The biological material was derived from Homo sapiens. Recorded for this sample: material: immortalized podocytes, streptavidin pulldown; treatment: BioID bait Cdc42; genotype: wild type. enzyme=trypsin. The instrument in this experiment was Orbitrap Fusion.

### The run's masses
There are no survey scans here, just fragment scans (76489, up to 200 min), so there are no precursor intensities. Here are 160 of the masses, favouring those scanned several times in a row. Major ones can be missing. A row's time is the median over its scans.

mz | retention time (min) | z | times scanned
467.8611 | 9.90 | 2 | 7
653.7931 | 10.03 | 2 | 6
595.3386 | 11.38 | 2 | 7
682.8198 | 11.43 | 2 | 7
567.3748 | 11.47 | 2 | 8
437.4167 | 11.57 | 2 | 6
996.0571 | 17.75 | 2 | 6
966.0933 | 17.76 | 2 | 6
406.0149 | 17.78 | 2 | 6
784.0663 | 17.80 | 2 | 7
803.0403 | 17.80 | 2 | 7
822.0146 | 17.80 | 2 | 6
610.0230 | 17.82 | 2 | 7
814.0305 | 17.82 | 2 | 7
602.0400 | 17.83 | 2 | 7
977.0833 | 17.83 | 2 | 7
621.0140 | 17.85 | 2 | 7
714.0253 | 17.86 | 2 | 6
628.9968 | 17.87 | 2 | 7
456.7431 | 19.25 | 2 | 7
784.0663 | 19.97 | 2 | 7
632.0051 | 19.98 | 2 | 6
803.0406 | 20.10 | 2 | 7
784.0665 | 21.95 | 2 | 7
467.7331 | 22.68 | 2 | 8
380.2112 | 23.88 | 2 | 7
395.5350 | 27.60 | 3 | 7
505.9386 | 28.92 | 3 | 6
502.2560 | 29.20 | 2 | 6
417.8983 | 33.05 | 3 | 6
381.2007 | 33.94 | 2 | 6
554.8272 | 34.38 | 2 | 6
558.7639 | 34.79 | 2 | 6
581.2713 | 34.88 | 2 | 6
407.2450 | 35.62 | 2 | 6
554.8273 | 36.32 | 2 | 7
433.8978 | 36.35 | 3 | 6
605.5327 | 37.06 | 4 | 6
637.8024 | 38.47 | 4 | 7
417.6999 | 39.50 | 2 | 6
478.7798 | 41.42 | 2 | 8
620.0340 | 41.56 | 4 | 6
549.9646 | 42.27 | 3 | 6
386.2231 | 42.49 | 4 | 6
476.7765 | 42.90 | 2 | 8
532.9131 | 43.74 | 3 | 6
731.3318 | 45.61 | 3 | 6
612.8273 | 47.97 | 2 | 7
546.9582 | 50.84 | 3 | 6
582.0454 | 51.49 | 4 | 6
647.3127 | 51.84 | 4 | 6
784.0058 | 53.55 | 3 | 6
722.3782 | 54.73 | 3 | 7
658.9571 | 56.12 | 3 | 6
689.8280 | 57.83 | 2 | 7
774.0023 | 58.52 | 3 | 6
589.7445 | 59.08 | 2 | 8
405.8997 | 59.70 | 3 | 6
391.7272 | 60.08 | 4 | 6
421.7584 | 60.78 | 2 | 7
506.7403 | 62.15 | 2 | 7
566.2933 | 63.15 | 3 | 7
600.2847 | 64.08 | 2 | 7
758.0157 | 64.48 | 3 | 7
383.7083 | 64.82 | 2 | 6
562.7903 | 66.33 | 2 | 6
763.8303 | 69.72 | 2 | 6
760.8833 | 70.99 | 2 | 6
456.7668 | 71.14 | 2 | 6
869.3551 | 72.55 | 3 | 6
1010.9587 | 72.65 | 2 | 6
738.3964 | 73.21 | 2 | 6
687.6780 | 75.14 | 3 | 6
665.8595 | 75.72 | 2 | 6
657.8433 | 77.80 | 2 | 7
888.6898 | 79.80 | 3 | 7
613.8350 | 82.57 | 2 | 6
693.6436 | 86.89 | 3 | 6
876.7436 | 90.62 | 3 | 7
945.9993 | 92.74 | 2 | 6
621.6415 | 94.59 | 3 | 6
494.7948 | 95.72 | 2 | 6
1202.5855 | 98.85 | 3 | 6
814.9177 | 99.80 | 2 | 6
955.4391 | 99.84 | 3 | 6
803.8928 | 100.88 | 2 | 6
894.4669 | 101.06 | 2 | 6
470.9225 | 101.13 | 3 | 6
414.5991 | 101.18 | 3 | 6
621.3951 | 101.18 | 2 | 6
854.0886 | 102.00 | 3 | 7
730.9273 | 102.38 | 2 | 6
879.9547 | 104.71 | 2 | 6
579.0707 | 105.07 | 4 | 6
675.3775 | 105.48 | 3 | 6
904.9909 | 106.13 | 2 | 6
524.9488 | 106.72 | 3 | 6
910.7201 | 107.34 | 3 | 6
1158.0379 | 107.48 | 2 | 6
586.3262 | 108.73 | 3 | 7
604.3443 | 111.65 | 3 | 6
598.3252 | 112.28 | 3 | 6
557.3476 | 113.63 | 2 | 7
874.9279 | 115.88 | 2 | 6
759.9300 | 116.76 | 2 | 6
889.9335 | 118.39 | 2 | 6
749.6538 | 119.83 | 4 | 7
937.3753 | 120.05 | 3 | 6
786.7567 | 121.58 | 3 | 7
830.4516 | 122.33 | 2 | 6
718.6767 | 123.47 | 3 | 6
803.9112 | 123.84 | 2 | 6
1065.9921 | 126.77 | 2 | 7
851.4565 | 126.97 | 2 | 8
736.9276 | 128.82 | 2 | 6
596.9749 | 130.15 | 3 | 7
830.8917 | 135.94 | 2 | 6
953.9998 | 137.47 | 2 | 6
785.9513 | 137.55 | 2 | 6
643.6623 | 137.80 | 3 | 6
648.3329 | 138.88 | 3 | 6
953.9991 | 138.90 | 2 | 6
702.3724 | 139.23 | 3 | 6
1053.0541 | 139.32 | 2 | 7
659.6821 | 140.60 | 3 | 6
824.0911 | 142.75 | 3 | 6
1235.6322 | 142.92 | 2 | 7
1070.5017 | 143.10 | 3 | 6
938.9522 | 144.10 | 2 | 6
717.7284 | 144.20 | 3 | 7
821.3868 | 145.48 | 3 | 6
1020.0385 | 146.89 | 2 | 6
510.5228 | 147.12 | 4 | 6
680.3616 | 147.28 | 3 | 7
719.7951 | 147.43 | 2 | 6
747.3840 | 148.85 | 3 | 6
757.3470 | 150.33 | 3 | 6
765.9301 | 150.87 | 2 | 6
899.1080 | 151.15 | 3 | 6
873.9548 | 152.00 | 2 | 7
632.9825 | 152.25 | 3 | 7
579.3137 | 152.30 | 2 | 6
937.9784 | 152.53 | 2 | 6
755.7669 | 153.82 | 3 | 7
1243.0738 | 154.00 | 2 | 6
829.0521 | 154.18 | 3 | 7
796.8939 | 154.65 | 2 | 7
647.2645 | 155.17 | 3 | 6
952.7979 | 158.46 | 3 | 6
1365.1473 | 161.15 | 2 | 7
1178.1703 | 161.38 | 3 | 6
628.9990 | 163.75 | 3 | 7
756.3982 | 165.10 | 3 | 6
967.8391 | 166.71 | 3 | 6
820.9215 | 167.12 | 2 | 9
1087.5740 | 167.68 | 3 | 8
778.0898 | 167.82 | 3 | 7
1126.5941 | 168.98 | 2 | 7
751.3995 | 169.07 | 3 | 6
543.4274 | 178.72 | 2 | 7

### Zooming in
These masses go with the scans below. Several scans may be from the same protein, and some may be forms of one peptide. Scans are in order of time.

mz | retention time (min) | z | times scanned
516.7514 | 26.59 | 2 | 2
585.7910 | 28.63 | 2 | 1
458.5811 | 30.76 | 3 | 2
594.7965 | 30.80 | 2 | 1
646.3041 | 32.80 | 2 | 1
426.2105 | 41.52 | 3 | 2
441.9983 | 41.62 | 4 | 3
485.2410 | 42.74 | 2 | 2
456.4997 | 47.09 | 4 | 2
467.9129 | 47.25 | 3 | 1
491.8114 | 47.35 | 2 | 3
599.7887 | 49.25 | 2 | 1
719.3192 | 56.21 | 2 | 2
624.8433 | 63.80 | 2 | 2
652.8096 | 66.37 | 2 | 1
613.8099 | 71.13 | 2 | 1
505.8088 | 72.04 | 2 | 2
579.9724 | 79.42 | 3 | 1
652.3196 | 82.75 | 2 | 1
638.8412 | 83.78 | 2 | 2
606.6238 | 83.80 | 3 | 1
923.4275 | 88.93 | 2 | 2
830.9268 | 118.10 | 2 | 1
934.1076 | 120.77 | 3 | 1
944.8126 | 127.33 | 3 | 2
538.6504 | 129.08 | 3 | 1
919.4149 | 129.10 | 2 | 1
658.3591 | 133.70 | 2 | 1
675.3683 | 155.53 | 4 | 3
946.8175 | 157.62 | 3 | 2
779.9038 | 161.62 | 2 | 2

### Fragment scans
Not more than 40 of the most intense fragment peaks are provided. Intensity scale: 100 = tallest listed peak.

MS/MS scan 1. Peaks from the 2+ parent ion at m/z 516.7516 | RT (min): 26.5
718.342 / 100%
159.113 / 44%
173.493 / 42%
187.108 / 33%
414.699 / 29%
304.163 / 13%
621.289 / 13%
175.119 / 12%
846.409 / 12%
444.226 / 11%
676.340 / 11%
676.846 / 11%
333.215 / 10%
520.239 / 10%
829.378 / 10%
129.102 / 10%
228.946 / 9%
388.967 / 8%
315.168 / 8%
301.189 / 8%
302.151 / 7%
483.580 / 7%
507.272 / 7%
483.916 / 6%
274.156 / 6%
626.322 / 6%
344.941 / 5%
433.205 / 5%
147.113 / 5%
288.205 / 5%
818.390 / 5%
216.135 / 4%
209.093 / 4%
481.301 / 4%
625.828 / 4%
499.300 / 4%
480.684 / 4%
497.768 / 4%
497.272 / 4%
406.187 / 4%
Assigned peaks:
175.119,y1 +R
304.163,y2 +E
433.205,y3 +E
520.239,y4 +S
621.289,y5 +T
718.342,y6 +P
846.409,y7 +Q
187.108,b2 +SV
315.168,b3 +Q
829.378,y7-NH3
414.699,y7-H2O 2+
159.113,a2
Sequences that fit:
- SVQPTSEER: very strong, 99%
From: Septin-9 (SEPTIN9, Q9UHD8)

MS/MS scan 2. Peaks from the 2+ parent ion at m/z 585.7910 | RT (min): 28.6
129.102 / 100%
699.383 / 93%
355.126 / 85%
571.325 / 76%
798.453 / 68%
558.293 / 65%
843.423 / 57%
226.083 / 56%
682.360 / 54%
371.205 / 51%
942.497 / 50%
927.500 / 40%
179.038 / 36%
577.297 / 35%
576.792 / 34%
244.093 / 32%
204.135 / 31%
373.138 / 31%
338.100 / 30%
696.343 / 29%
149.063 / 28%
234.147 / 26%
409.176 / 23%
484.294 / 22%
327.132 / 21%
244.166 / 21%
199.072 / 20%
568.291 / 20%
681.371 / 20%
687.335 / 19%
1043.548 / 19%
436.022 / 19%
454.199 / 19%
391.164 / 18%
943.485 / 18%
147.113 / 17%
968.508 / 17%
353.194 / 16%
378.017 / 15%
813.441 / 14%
Assigned peaks:
147.113,y1 +K
234.147,y2 +S
371.205,y3 +H
484.294,y4 +L
571.325,y5 +S
699.383,y6 +Q
798.453,y7 +V
927.500,y8 +E
244.093,b2 +EN
373.138,b3 +E
129.102,y1-H2O
353.194,y3-H2O
681.371,y6-H2O
682.360,y6-NH3
226.083,b2-H2O
355.126,b3-H2O
454.199,b4-H2O
576.792,prec-H2O 2+
577.297,prec-H2O 2+ M+1
Sequences that fit:
- ENEVQSLHSK: very strong, 99%
From: Kinectin (KTN1, Q86UP2)

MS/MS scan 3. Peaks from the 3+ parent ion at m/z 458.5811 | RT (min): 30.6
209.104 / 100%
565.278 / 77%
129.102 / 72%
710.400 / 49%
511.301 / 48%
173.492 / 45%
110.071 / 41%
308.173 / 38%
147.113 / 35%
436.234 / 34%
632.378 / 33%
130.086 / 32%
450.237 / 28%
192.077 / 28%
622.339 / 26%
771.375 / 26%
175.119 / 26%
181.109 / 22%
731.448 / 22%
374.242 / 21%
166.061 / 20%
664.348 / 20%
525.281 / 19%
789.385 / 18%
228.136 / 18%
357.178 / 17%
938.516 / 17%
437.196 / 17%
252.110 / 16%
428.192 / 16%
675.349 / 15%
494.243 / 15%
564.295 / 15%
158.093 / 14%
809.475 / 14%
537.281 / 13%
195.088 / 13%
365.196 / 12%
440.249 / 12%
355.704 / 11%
Assigned peaks:
147.113,y1 +K
374.242,y3 +NL
511.301,y4 +H
710.400,y6 +AQ
355.704,y6 2+
809.475,y7 +V
938.516,y8 +E
209.104,b2 +AH
308.173,b3 +V
436.234,b4 +Q
565.278,b5 +E
664.348,b6 +V
129.102,y1-H2O
130.086,y1-NH3
622.339,y5-NH3
525.281,y9-NH3 2+
181.109,a2
537.281,a5
228.136,internal VQ
252.110,internal HN
357.178,internal VQE
365.196,internal HVQ
494.243,internal HVQE
110.071,imm. H
Sequences that fit:
- AHVQEVAQHNLK: very strong, 99%
From: Kinectin (KTN1, Q86UP2)

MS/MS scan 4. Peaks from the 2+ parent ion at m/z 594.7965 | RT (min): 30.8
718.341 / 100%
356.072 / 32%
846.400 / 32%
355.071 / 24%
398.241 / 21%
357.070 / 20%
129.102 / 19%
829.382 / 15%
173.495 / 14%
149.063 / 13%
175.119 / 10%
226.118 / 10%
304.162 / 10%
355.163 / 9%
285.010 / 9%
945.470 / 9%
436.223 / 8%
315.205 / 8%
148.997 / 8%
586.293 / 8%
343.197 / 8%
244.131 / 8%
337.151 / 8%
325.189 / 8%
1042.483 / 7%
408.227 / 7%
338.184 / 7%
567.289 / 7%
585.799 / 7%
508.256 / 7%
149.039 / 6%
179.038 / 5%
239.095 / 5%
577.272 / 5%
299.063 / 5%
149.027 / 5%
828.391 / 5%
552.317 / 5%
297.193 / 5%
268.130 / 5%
Relative to scan 1, this peptide measures about 156.09 Da heavier. Shared peaks include scan 1's y1, y2, y6 and y7. Moved by the same mass: that scan's b2 to 343.197 (b3 here).
Assigned peaks:
175.119,y1 +R
304.162,y2 +E
718.341,y6
846.400,y7 +Q
945.470,y8 +V
244.131,b2 +KS(fo)
343.197,b3 +V
828.391,y7-H2O
1042.483,y9-H2O
226.118,b2-H2O
325.189,b3-H2O
315.205,a3
585.799,prec-H2O 2+
Sequences that fit:
- KS(fo)VQPTSEER: moderate, 80%
From: Septin-9 (SEPTIN9, Q9UHD8), if the peptide is right

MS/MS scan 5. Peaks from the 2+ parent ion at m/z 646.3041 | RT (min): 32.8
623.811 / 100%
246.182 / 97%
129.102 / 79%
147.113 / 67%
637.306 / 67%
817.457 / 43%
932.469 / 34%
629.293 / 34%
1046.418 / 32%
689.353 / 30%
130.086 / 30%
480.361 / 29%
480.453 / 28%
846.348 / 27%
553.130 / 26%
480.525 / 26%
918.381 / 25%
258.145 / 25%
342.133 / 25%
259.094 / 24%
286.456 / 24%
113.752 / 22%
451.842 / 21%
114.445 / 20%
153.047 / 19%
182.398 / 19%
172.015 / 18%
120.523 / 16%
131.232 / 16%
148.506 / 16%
Assigned peaks:
147.113,y1 +K
246.182,y2 +V
689.353,y6
932.469,y8 +DK
259.094,b2 +(fo)-TE
846.348,b7
1046.418,b9 +AE
129.102,y1-H2O
130.086,y1-NH3
342.133,b3-H2O
637.306,prec-H2O 2+
258.145,internal KE
Sequences that fit:
- (fo)-TETDKENAEVK: strong, 90%
From: Kinectin (KTN1, Q86UP2)

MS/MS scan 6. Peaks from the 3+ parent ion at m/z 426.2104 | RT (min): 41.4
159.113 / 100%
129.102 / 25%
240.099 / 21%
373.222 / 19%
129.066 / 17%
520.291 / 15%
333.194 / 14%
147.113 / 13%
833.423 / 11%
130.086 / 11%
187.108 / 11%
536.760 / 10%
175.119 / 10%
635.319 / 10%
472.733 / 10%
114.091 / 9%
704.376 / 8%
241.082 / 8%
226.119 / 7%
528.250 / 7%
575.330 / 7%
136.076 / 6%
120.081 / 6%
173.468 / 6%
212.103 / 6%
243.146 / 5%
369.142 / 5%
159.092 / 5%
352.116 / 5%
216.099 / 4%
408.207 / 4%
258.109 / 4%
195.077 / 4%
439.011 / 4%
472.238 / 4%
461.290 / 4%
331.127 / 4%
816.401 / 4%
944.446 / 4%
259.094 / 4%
Assigned peaks:
147.113,y1 +K
333.194,y2 +W
461.290,y3 +K
575.330,y4 +N
704.376,y5 +E
833.423,y6 +E
187.108,b2 +SV
944.446,b8
129.102,y1-H2O
130.086,y1-NH3
816.401,y6-NH3
408.207,y6-H2O 2+
472.238,y7-H2O 2+
472.733,y7-NH3 2+
536.760,y8-H2O 2+
159.113,a2
240.099,internal EQ-H2O
241.082,internal EE-H2O
243.146,internal NK
258.109,internal EQ
259.094,internal EE
159.092,imm. W
Sequences that fit:
- SVEQEENKWK: very strong, 99%
From: Kinectin (KTN1, Q86UP2)

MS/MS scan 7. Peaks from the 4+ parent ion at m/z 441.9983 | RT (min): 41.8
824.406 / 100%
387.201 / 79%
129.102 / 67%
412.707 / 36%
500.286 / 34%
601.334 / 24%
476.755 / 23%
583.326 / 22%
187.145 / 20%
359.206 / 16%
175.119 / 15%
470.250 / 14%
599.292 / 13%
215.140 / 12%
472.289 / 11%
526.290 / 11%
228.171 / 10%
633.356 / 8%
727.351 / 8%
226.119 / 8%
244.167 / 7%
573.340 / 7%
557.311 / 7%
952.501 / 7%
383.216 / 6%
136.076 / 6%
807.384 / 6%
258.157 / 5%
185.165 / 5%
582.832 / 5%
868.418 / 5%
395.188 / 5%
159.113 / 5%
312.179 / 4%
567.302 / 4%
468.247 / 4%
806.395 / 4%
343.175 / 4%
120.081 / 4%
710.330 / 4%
Assigned peaks:
175.119,y1 +R
312.179,y2 +H
383.216,y3 +A
470.250,y4 +S
599.292,y5 +E
727.351,y6 +Q
824.406,y7 +P
412.707,y7 2+
952.501,y8 +K
476.755,y8 2+
526.290,y9 2+ +V
582.832,y10 2+ +I
633.356,y11 2+ +T
258.157,b2 +RT
387.201,b3 +E
500.286,b4 +I
601.334,b5 +T
710.330,y6-NH3
806.395,y7-H2O
807.384,y7-NH3
583.326,b5-H2O
359.206,a3
472.289,a4
573.340,a5
187.145,internal IT-CO
215.140,internal IT
226.119,internal PQ
228.171,internal VK
Sequences that fit:
- RTEITIVKPQESAHR: very strong, 99%
From: Septin-9 (SEPTIN9, Q9UHD8)

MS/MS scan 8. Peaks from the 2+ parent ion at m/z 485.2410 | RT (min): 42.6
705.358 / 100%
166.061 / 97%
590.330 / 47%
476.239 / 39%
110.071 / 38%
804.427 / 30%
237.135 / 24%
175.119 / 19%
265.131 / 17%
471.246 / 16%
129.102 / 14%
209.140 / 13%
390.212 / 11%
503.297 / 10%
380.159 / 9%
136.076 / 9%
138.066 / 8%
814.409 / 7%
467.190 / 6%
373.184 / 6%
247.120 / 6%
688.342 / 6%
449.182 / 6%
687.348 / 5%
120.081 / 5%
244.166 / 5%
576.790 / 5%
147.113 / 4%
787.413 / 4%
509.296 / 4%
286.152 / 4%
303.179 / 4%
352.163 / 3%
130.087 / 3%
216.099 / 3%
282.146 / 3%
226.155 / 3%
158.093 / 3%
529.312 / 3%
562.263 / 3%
Assigned peaks:
175.119,y1 +R
303.179,y2 +Q
390.212,y3 +S
503.297,y4 +L
590.330,y5 +S
705.358,y6 +D
804.427,y7 +V
166.061,b1 +(fo)-H
265.131,b2 +V
380.159,b3 +D
467.190,b4 +S
158.093,y1-NH3
286.152,y2-NH3
373.184,y3-NH3
687.348,y6-H2O
247.120,b2-H2O
449.182,b4-H2O
562.263,b5-H2O
138.066,a1
237.135,a2
352.163,a3
476.239,prec-H2O 2+
216.099,internal SQ
110.071,imm. H
Sequences that fit:
- (fo)-HVDSLSQR: strong, 90%
From: Septin-9 (SEPTIN9, Q9UHD8)

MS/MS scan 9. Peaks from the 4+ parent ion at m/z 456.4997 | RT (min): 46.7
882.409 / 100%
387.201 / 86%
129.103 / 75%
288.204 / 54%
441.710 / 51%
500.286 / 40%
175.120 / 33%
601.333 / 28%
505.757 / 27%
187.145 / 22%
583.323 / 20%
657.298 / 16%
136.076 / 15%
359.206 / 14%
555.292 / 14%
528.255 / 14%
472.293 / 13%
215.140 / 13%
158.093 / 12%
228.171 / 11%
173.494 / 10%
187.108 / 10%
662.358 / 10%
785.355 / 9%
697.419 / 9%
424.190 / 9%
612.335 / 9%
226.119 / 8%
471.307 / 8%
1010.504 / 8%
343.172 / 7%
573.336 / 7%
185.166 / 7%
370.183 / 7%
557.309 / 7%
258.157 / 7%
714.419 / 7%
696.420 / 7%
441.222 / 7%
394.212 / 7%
Assigned peaks: no ion series assigned
Sequences that fit: no reliable match

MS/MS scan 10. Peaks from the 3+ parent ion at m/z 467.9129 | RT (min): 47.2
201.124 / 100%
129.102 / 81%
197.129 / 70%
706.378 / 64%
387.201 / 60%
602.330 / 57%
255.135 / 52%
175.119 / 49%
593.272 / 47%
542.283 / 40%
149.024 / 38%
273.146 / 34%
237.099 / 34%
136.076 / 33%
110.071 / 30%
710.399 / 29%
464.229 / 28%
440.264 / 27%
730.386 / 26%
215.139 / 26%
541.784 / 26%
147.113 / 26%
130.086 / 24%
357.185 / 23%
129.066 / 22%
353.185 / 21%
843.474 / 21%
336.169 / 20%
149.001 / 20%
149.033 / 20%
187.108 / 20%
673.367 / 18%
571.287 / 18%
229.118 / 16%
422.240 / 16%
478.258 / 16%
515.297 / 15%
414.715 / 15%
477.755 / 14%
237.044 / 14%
Against scan 3, the neutral mass is about 28.00 Da heavier. Shared peaks include that scan's y1 and y6. Shifted by that mass: that scan's b2 to 237.099, b3 to 336.169, b4 to 464.229, b5 to 593.272.
Assigned peaks:
147.113,y1 +K
710.399,y6
237.099,b2 +(fo)-AH
336.169,b3 +V
464.229,b4 +Q
593.272,b5 +E
129.102,y1-H2O
130.086,y1-NH3
110.071,imm. H
Sequences that fit:
- (fo)-AHVQEVAQHNLK: strong, 85%
From: Kinectin (KTN1, Q86UP2)

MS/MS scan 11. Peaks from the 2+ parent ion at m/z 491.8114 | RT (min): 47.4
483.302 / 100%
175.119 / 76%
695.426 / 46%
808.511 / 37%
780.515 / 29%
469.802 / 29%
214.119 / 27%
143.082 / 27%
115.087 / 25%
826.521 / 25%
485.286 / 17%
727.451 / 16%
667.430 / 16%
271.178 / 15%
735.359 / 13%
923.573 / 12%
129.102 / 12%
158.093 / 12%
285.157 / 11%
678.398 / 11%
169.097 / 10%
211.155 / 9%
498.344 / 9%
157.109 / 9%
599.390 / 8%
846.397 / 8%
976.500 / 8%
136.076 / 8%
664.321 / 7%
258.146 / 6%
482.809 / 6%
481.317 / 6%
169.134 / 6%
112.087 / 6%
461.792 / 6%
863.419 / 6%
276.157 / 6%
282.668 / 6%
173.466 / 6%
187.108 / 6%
Assigned peaks:
175.119,y1 +R
498.344,y4 +PLL
599.390,y5 +T
727.451,y6 +Q
826.521,y7 +V
485.286,b4
695.426,b6 +PL
808.511,b7 +L
157.109,y1-H2O
158.093,y1-NH3
271.178,y2-NH3
481.317,y4-NH3
282.668,b5-H2O 2+
678.398,b6-NH3
667.430,a6
780.515,a7
482.809,prec-H2O 2+
483.302,prec-NH3 2+
112.087,imm. R-NH3
Sequences that fit:
- RVQTPLLR: very strong, 99%
From: Septin-9 (SEPTIN9, Q9UHD8)

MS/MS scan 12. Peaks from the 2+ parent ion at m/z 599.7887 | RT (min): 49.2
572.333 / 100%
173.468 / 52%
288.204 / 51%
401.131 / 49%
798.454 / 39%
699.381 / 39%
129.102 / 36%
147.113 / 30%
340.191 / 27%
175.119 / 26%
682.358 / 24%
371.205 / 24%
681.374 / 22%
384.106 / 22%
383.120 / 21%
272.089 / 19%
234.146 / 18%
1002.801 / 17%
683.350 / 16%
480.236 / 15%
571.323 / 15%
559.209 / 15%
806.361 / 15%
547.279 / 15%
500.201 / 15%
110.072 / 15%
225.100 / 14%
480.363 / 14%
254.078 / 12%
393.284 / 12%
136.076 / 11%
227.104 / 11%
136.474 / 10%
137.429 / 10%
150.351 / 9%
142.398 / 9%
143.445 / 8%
Relative to scan 2, the neutral mass is about 28.00 Da heavier. Recurring here: that scan's y1, y2, y3, y5, y6 and y7. Moved by the same mass: that scan's b2 to 272.089, b3 to 401.131.
Assigned peaks:
147.113,y1 +K
234.146,y2 +S
371.205,y3 +H
571.323,y5 +SL
699.381,y6 +Q
798.454,y7 +V
272.089,b2 +(fo)-EN
401.131,b3 +E
500.201,b4 +V
129.102,y1-H2O
681.374,y6-H2O
682.358,y6-NH3
254.078,b2-H2O
383.120,b3-H2O
384.106,b3-NH3
225.100,internal HS
110.072,imm. H
Sequences that fit:
- (fo)-ENEVQSLHSK: strong, 85%
From: Kinectin (KTN1, Q86UP2)

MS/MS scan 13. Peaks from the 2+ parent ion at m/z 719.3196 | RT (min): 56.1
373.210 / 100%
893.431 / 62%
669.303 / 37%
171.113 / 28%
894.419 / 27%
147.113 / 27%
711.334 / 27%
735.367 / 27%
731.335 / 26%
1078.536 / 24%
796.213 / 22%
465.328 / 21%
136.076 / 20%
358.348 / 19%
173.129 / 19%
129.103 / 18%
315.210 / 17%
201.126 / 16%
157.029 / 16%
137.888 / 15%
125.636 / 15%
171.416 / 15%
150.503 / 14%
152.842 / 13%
Assigned peaks:
147.113,y1 +K
373.210,y3 +PE
735.367,y6 +FSQ
893.431,y8 +GT
1078.536,y10 +NA
129.103,y1-H2O
171.113,a2
Sequences that fit:
- TPC(cm)NAGTFSQPEK: strong, 90%
From: Mitotic checkpoint protein BUB3 (BUB3, O43684)

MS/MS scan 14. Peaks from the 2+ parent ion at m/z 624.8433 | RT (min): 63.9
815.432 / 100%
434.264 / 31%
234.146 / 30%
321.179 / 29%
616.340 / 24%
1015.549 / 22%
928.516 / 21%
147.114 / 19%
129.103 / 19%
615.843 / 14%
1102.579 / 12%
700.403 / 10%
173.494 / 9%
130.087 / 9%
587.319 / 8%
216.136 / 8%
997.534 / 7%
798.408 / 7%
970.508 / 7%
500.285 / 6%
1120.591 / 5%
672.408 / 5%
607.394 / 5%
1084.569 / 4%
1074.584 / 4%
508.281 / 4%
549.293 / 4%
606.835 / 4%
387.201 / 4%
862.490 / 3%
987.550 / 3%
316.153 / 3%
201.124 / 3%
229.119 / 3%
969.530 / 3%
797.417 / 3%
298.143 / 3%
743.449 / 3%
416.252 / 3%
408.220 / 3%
Assigned peaks:
147.114,y1 +K
234.146,y2 +S
321.179,y3 +S
434.264,y4 +I
549.293,y5 +D
862.490,y8 +LSI
387.201,b3 +RTE
500.285,b4 +L
587.319,b5 +S
700.403,b6 +I
815.432,b7 +D
408.220,b7 2+
928.516,b8 +I
1015.549,b9 +S
508.281,b9 2+
1102.579,b10 +S
129.103,y1-H2O
130.087,y1-NH3
216.136,y2-H2O
416.252,y4-H2O
1074.584,y10-H2O
797.417,b7-H2O
798.408,b7-NH3
997.534,b9-H2O
1084.569,b10-H2O
672.408,a6
987.550,a9
615.843,prec-H2O 2+
616.340,prec-NH3 2+
201.124,internal LS
229.119,internal ID
298.143,internal SID-H2O
316.153,internal SID
Sequences that fit:
- RTELSIDISSK: very strong, 99%
From: Septin-9 (SEPTIN9, Q9UHD8)

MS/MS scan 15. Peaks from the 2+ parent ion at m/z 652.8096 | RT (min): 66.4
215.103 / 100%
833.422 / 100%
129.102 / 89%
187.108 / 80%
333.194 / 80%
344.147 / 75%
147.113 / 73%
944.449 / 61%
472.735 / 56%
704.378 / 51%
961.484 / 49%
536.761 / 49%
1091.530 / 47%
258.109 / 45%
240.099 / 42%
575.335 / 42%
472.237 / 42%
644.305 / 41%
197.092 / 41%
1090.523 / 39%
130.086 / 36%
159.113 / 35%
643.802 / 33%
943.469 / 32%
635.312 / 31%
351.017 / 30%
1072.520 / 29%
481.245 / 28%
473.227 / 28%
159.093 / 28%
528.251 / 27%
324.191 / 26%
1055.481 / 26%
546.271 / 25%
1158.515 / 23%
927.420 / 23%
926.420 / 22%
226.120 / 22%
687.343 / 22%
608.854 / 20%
Against scan 6, this peptide measures about 28.00 Da heavier. Shared peaks include scan 6's y1, y2, y4, y5 and y6. Moved by the same mass: that scan's b2 to 215.103.
Assigned peaks:
147.113,y1 +K
333.194,y2 +W
575.335,y4 +NK
704.378,y5 +E
833.422,y6 +E
961.484,y7 +Q
481.245,y7 2+
1090.523,y8 +E
215.103,b2 +(fo)-SV
344.147,b3 +E
1158.515,b9
129.102,y1-H2O
130.086,y1-NH3
943.469,y7-H2O
944.449,y7-NH3
472.237,y7-H2O 2+
472.735,y7-NH3 2+
1072.520,y8-H2O
536.761,y8-H2O 2+
197.092,b2-H2O
187.108,a2
643.802,prec-H2O 2+
644.305,prec-NH3 2+
240.099,internal EQ-H2O
258.109,internal EQ
159.093,imm. W
1091.530,y8 M+1
Sequences that fit:
- (fo)-SVEQEENKWK: strong, 85%
From: Kinectin (KTN1, Q86UP2)

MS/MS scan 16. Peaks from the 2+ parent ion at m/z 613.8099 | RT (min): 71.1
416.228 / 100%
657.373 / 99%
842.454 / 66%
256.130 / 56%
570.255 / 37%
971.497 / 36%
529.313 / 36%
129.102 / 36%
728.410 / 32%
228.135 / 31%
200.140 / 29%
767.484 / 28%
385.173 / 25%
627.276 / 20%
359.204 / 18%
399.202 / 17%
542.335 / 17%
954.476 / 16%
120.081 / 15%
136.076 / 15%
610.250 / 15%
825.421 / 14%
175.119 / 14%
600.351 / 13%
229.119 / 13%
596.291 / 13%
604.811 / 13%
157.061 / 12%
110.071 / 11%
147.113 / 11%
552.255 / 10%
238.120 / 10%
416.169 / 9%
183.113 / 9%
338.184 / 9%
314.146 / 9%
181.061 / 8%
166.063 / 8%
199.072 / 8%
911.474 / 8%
Assigned peaks:
175.119,y1 +R
359.204,y3 +PS
416.228,y4 +G
529.313,y5 +I
600.351,y6 +A
657.373,y7 +G
728.410,y8 +A
842.454,y9 +N
971.497,y10 +E
157.061,b1 +(fo)-Q
256.130,b2 +V
385.173,b3 +E
570.255,b5 +NA
627.276,b6 +G
399.202,y4-NH3
825.421,y9-NH3
954.476,y10-NH3
238.120,b2-H2O
610.250,b6-NH3
228.135,a2
604.811,prec-H2O 2+
229.119,internal VE
314.146,internal NAGA
Sequences that fit:
- (fo)-QVENAGAIGPSR: strong, 90%
From: Septin-9 (SEPTIN9, Q9UHD8)

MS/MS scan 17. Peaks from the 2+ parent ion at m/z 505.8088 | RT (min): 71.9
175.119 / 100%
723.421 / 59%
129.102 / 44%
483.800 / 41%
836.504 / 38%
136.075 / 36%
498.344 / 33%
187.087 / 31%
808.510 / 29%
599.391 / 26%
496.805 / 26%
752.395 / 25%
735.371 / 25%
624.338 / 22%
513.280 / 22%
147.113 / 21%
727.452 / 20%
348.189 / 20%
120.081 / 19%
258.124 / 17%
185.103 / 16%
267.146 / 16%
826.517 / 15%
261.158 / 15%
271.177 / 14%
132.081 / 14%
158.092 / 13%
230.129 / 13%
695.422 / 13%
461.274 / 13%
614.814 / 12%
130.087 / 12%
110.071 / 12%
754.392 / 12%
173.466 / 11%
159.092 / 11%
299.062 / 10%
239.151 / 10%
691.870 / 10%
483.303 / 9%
Compared with scan 11, the neutral mass is about 27.99 Da heavier. Recurring here: that scan's y1, y4, y5, y6 and y7. Moved by the same mass: that scan's b4 to 513.280, b6 to 723.421, b7 to 836.504.
Assigned peaks:
175.119,y1 +R
498.344,y4 +PLL
599.391,y5 +T
727.452,y6 +Q
826.517,y7 +V
185.103,b1 +(fo)-R
513.280,b4 +VQT
723.421,b6 +PL
836.504,b7 +L
158.092,y1-NH3
271.177,y2-NH3
808.510,y7-H2O
267.146,b2-NH3
695.422,a6
496.805,prec-H2O 2+
Sequences that fit:
- (fo)-RVQTPLLR: strong, 85%
From: Septin-9 (SEPTIN9, Q9UHD8)

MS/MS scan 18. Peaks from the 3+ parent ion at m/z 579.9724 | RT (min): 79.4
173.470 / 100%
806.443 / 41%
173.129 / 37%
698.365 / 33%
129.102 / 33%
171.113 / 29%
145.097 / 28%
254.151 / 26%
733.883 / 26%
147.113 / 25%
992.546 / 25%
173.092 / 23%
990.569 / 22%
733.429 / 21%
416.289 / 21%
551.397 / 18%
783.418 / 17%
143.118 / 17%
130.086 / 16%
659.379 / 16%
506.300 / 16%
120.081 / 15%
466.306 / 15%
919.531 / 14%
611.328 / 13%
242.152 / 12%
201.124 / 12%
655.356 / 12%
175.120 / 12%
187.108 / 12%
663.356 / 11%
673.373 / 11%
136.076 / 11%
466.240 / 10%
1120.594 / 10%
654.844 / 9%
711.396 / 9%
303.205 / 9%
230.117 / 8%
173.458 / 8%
Assigned peaks:
147.113,y1 +K
303.205,y3 +GV
416.289,y4 +L
659.379,y6 +QD
806.443,y7 +F
992.546,y8 +K(cm)
1120.594,y9 +Q
611.328,y10 2+ +T
654.844,y11 2+ +S
698.365,y12 2+ +S
733.883,y13 2+ +A
783.418,y14 2+ +V
173.092,b2 +AT
129.102,y1-H2O
130.086,y1-NH3
254.151,b3-H2O
145.097,a2
143.118,internal VA-CO
171.113,internal VA
173.129,internal TV-CO
201.124,internal TV
230.117,internal TQ
120.081,imm. F
Sequences that fit:
- ATVASSTQK(cm)FQDLGVK: moderate, 75%
From: Septin-9 (SEPTIN9, Q9UHD8), if the peptide is right

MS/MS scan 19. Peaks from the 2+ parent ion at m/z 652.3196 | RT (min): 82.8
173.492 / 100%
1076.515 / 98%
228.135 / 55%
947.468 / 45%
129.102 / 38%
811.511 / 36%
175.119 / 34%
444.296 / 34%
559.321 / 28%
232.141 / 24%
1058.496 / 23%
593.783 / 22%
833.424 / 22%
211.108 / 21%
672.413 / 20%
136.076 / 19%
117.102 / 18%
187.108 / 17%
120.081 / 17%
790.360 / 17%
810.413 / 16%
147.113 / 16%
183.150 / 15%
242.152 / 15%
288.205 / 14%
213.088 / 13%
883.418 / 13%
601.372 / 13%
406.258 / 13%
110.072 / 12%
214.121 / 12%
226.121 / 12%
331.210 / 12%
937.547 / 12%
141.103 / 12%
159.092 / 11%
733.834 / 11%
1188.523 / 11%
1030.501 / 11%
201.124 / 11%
Assigned peaks:
175.119,y1 +R
232.141,y2 +G
331.210,y3 +V
444.296,y4 +L
559.321,y5 +D
672.413,y6 +I
833.424,y7 +C(cm)
947.468,y8 +N
1076.515,y9 +E
228.135,b2 +VQ
1058.496,y9-H2O
593.783,y10-H2O 2+
211.108,b2-NH3
Sequences that fit:
- VQENC(cm)IDLVGR: very strong, 99%
From: Splicing factor 3B subunit 1 (SF3B1, O75533)

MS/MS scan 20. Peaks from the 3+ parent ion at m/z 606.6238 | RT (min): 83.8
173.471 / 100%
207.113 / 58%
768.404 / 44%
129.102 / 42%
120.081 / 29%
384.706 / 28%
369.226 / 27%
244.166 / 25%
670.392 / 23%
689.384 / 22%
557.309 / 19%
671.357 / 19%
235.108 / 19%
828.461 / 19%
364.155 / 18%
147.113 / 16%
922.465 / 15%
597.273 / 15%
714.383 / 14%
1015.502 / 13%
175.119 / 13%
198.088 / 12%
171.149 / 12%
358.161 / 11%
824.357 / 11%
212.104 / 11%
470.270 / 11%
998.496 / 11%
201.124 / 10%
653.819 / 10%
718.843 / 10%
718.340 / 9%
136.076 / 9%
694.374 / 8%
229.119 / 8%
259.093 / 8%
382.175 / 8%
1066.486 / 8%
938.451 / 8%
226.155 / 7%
Assigned peaks:
175.119,y1 +R
369.226,y3 +PP
470.270,y4 +T
557.309,y5 +S
671.357,y6 +N
768.404,y7 +P
384.706,y7 2+
998.496,y9 +ET
235.108,b2 +SF
364.155,b3 +E
207.113,a2
201.124,internal EV-CO
212.104,internal PN
229.119,internal EV
259.093,internal EE
358.161,internal EVE
120.081,imm. F
Sequences that fit:
- SFEVEEVETPNSTPPR: very strong, 99%
From: Septin-9 (SEPTIN9, Q9UHD8)

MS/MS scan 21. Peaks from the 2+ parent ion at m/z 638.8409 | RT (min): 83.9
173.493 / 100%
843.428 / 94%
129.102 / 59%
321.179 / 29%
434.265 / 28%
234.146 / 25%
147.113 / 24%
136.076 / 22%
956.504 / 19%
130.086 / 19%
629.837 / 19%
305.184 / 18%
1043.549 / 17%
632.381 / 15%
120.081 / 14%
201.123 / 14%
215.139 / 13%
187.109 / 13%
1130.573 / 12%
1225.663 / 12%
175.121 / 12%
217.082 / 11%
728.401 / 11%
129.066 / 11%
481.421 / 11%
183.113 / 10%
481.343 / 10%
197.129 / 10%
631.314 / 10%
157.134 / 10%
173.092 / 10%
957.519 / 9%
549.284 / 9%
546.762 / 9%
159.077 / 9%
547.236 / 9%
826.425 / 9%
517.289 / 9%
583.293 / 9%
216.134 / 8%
Assigned peaks:
147.113,y1 +K
234.146,y2 +S
321.179,y3 +S
434.265,y4 +I
549.284,y5 +D
728.401,b6
843.428,b7 +D
956.504,b8 +I
1043.549,b9 +S
1130.573,b10 +S
129.102,y1-H2O
130.086,y1-NH3
216.134,y2-H2O
629.837,prec-H2O 2+
183.113,internal LS-H2O
201.123,internal LS
Sequences that fit:
- (fo)-RTELSIDISSK: very weak, 35%
- RTELS(fo)IDISSK: very weak, 25%
- RT(fo)ELSIDISSK: very weak, 10%
Same sequence; the site is what is uncertain.
From: Septin-9 (SEPTIN9, Q9UHD8), if the peptide is right

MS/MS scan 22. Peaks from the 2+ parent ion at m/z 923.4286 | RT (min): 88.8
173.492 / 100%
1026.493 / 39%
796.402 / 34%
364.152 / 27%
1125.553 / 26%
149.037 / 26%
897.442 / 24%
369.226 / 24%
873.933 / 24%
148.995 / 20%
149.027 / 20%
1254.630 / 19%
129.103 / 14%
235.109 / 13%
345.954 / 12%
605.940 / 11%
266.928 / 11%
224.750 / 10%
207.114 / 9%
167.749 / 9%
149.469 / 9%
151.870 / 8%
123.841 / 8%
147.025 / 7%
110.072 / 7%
Assigned peaks:
369.226,y3 +PPR
796.402,y7
897.442,y8 +T
1026.493,y9 +E
1125.553,y10 +V
235.109,b2 +SF
364.152,b3 +E
207.114,a2
Sequences that fit:
- SFEVEEVETPNS(fo)TPPR: very weak, 25%
- SFEVEEVETPNST(fo)PPR: very weak, 10%
Same sequence; the site is what is uncertain.
From: Septin-9 (SEPTIN9, Q9UHD8), if the peptide is right

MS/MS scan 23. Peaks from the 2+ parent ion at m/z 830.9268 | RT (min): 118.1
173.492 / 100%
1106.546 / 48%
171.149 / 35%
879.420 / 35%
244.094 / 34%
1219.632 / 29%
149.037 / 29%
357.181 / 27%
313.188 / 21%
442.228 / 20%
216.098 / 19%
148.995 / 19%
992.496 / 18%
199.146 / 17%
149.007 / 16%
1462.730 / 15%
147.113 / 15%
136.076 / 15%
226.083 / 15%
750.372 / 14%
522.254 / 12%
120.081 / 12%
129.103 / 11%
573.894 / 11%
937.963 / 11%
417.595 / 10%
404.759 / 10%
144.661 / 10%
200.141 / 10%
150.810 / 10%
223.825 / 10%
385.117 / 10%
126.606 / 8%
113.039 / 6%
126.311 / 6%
Assigned peaks:
147.113,y1 +K
522.254,y4 +C(cm)LT
750.372,y6 +DL
879.420,y7 +E
992.496,y8 +I
1106.546,y9 +N
1219.632,y10 +I
1462.730,y12 +NE
199.146,b2 +VV
313.188,b3 +N
442.228,b4 +E
129.103,y1-H2O
171.149,a2
216.098,internal NE-CO
226.083,internal NE-H2O
244.094,internal NE
Sequences that fit:
- VVNEINIEDLC(cm)LTK: very strong, 99%
From: CDGSH iron-sulfur domain-containing protein 2 (CISD2, Q8N5K1)

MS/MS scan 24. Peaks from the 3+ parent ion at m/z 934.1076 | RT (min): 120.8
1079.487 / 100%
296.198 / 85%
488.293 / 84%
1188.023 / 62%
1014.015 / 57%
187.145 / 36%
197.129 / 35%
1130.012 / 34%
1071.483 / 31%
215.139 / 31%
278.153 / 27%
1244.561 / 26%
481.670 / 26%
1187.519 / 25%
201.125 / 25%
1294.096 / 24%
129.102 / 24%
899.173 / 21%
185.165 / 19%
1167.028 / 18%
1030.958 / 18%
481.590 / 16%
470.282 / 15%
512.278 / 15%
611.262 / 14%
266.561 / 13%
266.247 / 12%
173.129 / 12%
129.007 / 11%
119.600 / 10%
Assigned peaks:
278.153,y2 +MK
488.293,y4 +PI
1030.958,y17 2+
1079.487,y18 2+ +P
1130.012,y19 2+ +T
1187.519,y20 2+ +D
215.139,b2 +LT
129.102,y1-H2O
470.282,y4-H2O
197.129,b2-H2O
296.198,b3-H2O
187.145,a2
173.129,internal TV-CO
201.125,internal TV
611.262,internal PGFGDH
1188.023,y20 2+ M+1
Sequences that fit:
- LTVIDTPGFGDHINNENC(cm)WQPIMK: strong, 90%
From: Septin-9 (SEPTIN9, Q9UHD8)

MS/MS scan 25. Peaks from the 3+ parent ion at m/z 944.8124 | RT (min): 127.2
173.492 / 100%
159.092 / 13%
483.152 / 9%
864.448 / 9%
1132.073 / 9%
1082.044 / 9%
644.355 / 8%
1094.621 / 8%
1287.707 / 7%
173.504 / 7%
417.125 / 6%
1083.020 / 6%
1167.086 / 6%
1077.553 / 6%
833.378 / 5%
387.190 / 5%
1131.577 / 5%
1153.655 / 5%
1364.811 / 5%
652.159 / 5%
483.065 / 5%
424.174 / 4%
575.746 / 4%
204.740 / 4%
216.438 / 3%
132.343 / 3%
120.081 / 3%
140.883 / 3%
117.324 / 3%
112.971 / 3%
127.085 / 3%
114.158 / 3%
Assigned peaks:
864.448,y8
1077.553,y10 +NV
1287.707,y12 +PL
644.355,y12 2+
1082.044,y20 2+
1131.577,y21 2+ +V
1167.086,y22 2+ +A
387.190,b4
1132.073,y21 2+ M+1
Sequences that fit:
- LSDALAVEDDQVAPVPLNVVETSSSVR, carrying a sodium ion in place of a proton (+21.982 Da) at an undetermined site: weak, 40%
From: Kinectin (KTN1, Q86UP2), if the peptide is right

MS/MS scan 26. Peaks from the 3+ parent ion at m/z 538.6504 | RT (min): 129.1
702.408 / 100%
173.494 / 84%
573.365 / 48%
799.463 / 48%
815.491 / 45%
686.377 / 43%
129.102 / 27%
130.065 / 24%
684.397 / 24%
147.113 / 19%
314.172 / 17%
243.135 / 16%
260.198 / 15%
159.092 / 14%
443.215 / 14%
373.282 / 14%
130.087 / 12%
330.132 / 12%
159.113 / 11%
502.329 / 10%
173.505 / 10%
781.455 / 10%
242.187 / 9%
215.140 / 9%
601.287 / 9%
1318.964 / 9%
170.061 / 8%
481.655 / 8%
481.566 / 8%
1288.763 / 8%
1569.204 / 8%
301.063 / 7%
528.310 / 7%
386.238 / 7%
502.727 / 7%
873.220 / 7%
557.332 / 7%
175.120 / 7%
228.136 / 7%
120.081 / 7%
Assigned peaks:
147.113,y1 +K
260.198,y2 +L
373.282,y3 +L
502.329,y4 +E
573.365,y5 +A
702.408,y6 +E
815.491,y7 +L
242.187,b2 +IK
557.332,b5 +SVE
686.377,b6 +E
799.463,b7 +L
129.102,y1-H2O
130.087,y1-NH3
684.397,y6-H2O
781.455,b7-H2O
215.140,internal EL-CO
243.135,internal EL
314.172,internal LEA
330.132,internal EAE
443.215,internal LEAE
Sequences that fit:
- IKSVEELLEAELLK: very strong, 99%
From: Kinectin (KTN1, Q86UP2)

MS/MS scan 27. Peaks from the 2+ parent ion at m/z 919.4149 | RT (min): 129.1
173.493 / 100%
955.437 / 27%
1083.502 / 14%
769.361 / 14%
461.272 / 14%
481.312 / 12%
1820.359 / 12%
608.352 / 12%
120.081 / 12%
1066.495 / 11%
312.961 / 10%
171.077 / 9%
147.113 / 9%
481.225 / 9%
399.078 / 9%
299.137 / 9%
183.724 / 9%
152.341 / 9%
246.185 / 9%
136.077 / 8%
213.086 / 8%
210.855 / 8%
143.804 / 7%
Assigned peaks:
147.113,y1 +K
246.185,y2 +V
461.272,y4 +SQ
608.352,y5 +F
769.361,y6 +C(cm)
955.437,y7 +W
1083.502,y8 +Q
171.077,b2 +(ac)-AG
299.137,b4 +AG
1066.495,y8-NH3
120.081,imm. F
Sequences that fit:
- (ac)-AGAGGGNDIQWC(cm)FSQVK: very strong, 99%
From: Serine/threonine-protein phosphatase 2A 55 kDa regulatory subunit B alpha isoform (PPP2R2A, P63151)

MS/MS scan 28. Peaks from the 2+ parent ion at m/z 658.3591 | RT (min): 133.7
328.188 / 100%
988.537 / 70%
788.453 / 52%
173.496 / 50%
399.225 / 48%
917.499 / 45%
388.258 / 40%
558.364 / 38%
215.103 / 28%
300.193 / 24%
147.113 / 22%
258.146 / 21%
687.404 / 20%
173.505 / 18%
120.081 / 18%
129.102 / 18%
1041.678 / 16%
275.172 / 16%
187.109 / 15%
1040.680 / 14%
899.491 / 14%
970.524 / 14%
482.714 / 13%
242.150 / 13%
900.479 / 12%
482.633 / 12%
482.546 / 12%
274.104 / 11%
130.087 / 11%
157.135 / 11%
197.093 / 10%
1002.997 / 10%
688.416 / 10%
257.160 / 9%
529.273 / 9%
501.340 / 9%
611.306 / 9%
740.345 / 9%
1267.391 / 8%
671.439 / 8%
Assigned peaks:
147.113,y1 +K
275.172,y2 +Q
388.258,y3 +L
501.340,y4 +I
558.364,y5 +G
687.404,y6 +E
788.453,y7 +T
917.499,y8 +E
988.537,y9 +A
215.103,b2 +(fo)-SV
328.188,b3 +L
399.225,b4 +A
129.102,y1-H2O
130.087,y1-NH3
257.160,y2-H2O
258.146,y2-NH3
899.491,y8-H2O
900.479,y8-NH3
970.524,y9-H2O
197.093,b2-H2O
611.306,b6-H2O
740.345,b7-H2O
187.109,a2
300.193,a3
242.150,internal LQ
Sequences that fit:
- (fo)-SVLAETEGILQK: strong, 90%
From: Kinectin (KTN1, Q86UP2)

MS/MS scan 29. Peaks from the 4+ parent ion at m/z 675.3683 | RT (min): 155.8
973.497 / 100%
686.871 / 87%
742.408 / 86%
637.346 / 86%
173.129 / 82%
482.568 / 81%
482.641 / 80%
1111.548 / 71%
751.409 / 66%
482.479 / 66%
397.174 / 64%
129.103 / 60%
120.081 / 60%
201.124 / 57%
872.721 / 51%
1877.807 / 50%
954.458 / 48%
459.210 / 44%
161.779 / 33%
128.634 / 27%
Assigned peaks:
973.497,y8
637.346,y11 2+ +ATK
686.871,y12 2+ +V
201.124,b2 +TV
459.210,b4 +EE
173.129,a2
Sequences that fit:
- TVEELLETGLIQVATKEEELNAIR: weak, 60%
From: Kinectin (KTN1, Q86UP2), if the peptide is right

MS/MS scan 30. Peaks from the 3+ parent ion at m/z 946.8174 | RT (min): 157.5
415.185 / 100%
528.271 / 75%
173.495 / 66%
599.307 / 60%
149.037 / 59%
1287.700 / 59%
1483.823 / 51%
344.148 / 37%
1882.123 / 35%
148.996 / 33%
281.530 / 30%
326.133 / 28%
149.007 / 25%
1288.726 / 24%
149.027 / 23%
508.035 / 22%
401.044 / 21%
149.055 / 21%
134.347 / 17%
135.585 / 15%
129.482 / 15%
Assigned peaks:
1287.700,y12
1483.823,y14 +PV
344.148,b3 +(fo)-LSD
415.185,b4 +A
528.271,b5 +L
599.307,b6 +A
Sequences that fit:
- (fo)-LSDALAVEDDQVAPVPLNVVETSSSVR: weak, 40%
From: Kinectin (KTN1, Q86UP2), if the peptide is right

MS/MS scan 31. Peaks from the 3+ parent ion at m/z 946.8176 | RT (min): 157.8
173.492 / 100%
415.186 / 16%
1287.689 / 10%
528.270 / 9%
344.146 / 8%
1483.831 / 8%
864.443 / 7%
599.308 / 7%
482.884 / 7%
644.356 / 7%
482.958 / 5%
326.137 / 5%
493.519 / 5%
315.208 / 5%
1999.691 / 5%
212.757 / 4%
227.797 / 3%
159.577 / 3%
Assigned peaks:
864.443,y8
1287.689,y12
644.356,y12 2+
1483.831,y14 +PV
344.146,b3 +(fo)-LSD
415.186,b4 +A
528.270,b5 +L
599.308,b6 +A
326.137,b3-H2O
Sequences that fit:
- (fo)-LSDALAVEDDQVAPVPLNVVETSSSVR: weak, 40%
From: Kinectin (KTN1, Q86UP2), if the peptide is right

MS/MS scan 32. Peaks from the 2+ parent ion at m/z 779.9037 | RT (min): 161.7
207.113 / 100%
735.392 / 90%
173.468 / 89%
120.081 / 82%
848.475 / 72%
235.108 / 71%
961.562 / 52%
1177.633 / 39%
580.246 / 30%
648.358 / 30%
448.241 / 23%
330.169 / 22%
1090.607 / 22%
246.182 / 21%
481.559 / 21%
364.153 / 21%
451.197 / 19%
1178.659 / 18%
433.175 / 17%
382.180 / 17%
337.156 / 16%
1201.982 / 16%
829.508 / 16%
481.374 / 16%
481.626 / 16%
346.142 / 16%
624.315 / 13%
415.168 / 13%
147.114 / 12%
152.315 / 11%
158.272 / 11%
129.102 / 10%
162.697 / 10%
Assigned peaks:
147.114,y1 +K
246.182,y2 +V
448.241,y4 +SD
648.358,y6 +SI
735.392,y7 +S
848.475,y8 +I
961.562,y9 +I
1090.607,y10 +E
1177.633,y11 +S
235.108,b2 +SF
382.180,b3 +F
129.102,y1-H2O
451.197,b4-H2O
580.246,b5-H2O
207.113,a2
330.169,internal SEI
346.142,internal FSE-H2O
364.153,internal FSE
120.081,imm. F
Sequences that fit:
- SFFSEIISSISDVK: very strong, 99%
From: Serine/threonine-protein phosphatase 2A 55 kDa regulatory subunit B alpha isoform (PPP2R2A, P63151) (or a close relative)

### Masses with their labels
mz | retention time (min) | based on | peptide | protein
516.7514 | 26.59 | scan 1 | SVQPTSEER | SEPTIN9
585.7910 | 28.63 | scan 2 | ENEVQSLHSK | KTN1
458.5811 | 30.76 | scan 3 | AHVQEVAQHNLK | KTN1
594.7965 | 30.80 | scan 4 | KS(fo)VQPTSEER (uncertain) | SEPTIN9, if the peptide is right
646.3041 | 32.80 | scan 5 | (fo)-TETDKENAEVK | KTN1
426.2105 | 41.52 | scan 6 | SVEQEENKWK | KTN1
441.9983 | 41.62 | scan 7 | RTEITIVKPQESAHR | SEPTIN9
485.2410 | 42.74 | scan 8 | (fo)-HVDSLSQR | SEPTIN9
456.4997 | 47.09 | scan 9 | unknown | -
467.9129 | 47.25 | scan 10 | (fo)-AHVQEVAQHNLK | KTN1
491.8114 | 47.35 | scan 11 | RVQTPLLR | SEPTIN9
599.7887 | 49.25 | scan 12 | (fo)-ENEVQSLHSK | KTN1
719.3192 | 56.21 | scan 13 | TPC(cm)NAGTFSQPEK | BUB3
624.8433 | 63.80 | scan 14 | RTELSIDISSK | SEPTIN9
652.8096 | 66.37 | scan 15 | (fo)-SVEQEENKWK | KTN1
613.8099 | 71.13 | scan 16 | (fo)-QVENAGAIGPSR | SEPTIN9
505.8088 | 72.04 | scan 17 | (fo)-RVQTPLLR | SEPTIN9
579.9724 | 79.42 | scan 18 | ATVASSTQK(cm)FQDLGVK (uncertain) | SEPTIN9, if the peptide is right
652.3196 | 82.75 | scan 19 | VQENC(cm)IDLVGR | SF3B1
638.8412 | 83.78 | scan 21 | (fo)-RTELSIDISSK (only a guess) | SEPTIN9, if the peptide is right
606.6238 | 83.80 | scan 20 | SFEVEEVETPNSTPPR | SEPTIN9
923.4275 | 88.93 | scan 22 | SFEVEEVETPNS(fo)TPPR (only a guess) | SEPTIN9, if the peptide is right
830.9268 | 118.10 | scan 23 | VVNEINIEDLC(cm)LTK | CISD2
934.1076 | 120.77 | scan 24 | LTVIDTPGFGDHINNENC(cm)WQPIMK | SEPTIN9
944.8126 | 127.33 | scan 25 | LSDALAVEDDQVAPVPLNVVETSSSVR and a sodium ion in place of a proton (+21.982 Da), position not fixed by the fragments (only a guess) | KTN1, if the peptide is right
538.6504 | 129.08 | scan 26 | IKSVEELLEAELLK | KTN1
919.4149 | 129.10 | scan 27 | (ac)-AGAGGGNDIQWC(cm)FSQVK | PPP2R2A
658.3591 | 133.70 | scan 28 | (fo)-SVLAETEGILQK | KTN1
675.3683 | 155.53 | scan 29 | TVEELLETGLIQVATKEEELNAIR (uncertain) | KTN1, if the peptide is right
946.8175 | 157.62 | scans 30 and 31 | (fo)-LSDALAVEDDQVAPVPLNVVETSSSVR (only a guess) | KTN1, if the peptide is right
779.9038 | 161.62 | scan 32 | SFFSEIISSISDVK | PPP2R2A (or a close relative)

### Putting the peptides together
- Scans 1, 7, 8, 11, 14, 16, 17, 20 and 24: 8 peptides of Septin-9 (SEPTIN9, Q9UHD8). These scans cover residues 30-53, 77-84, 107-129, 149-163, 327-335 and 358-381 of its 586 residues. Scans 4, 18, 21 and 22 may belong here too.
- Scans 2, 3, 5, 6, 10, 12, 15, 26 and 28: 6 peptides of Kinectin (KTN1, Q86UP2). These scans cover residues 273-283, 526-535, 810-823, 909-920, 1141-1152 and 1156-1165 of its 1357 residues. Scans 25, 29, 30 and 31 may belong here too.
- Scans 27 and 32: 2 peptides of Serine/threonine-protein phosphatase 2A 55 kDa regulatory subunit B alpha isoform (PPP2R2A, P63151). These scans cover residues 2-18 and 279-292 of its 447 residues. 1 of the peptides could also come from a close relative.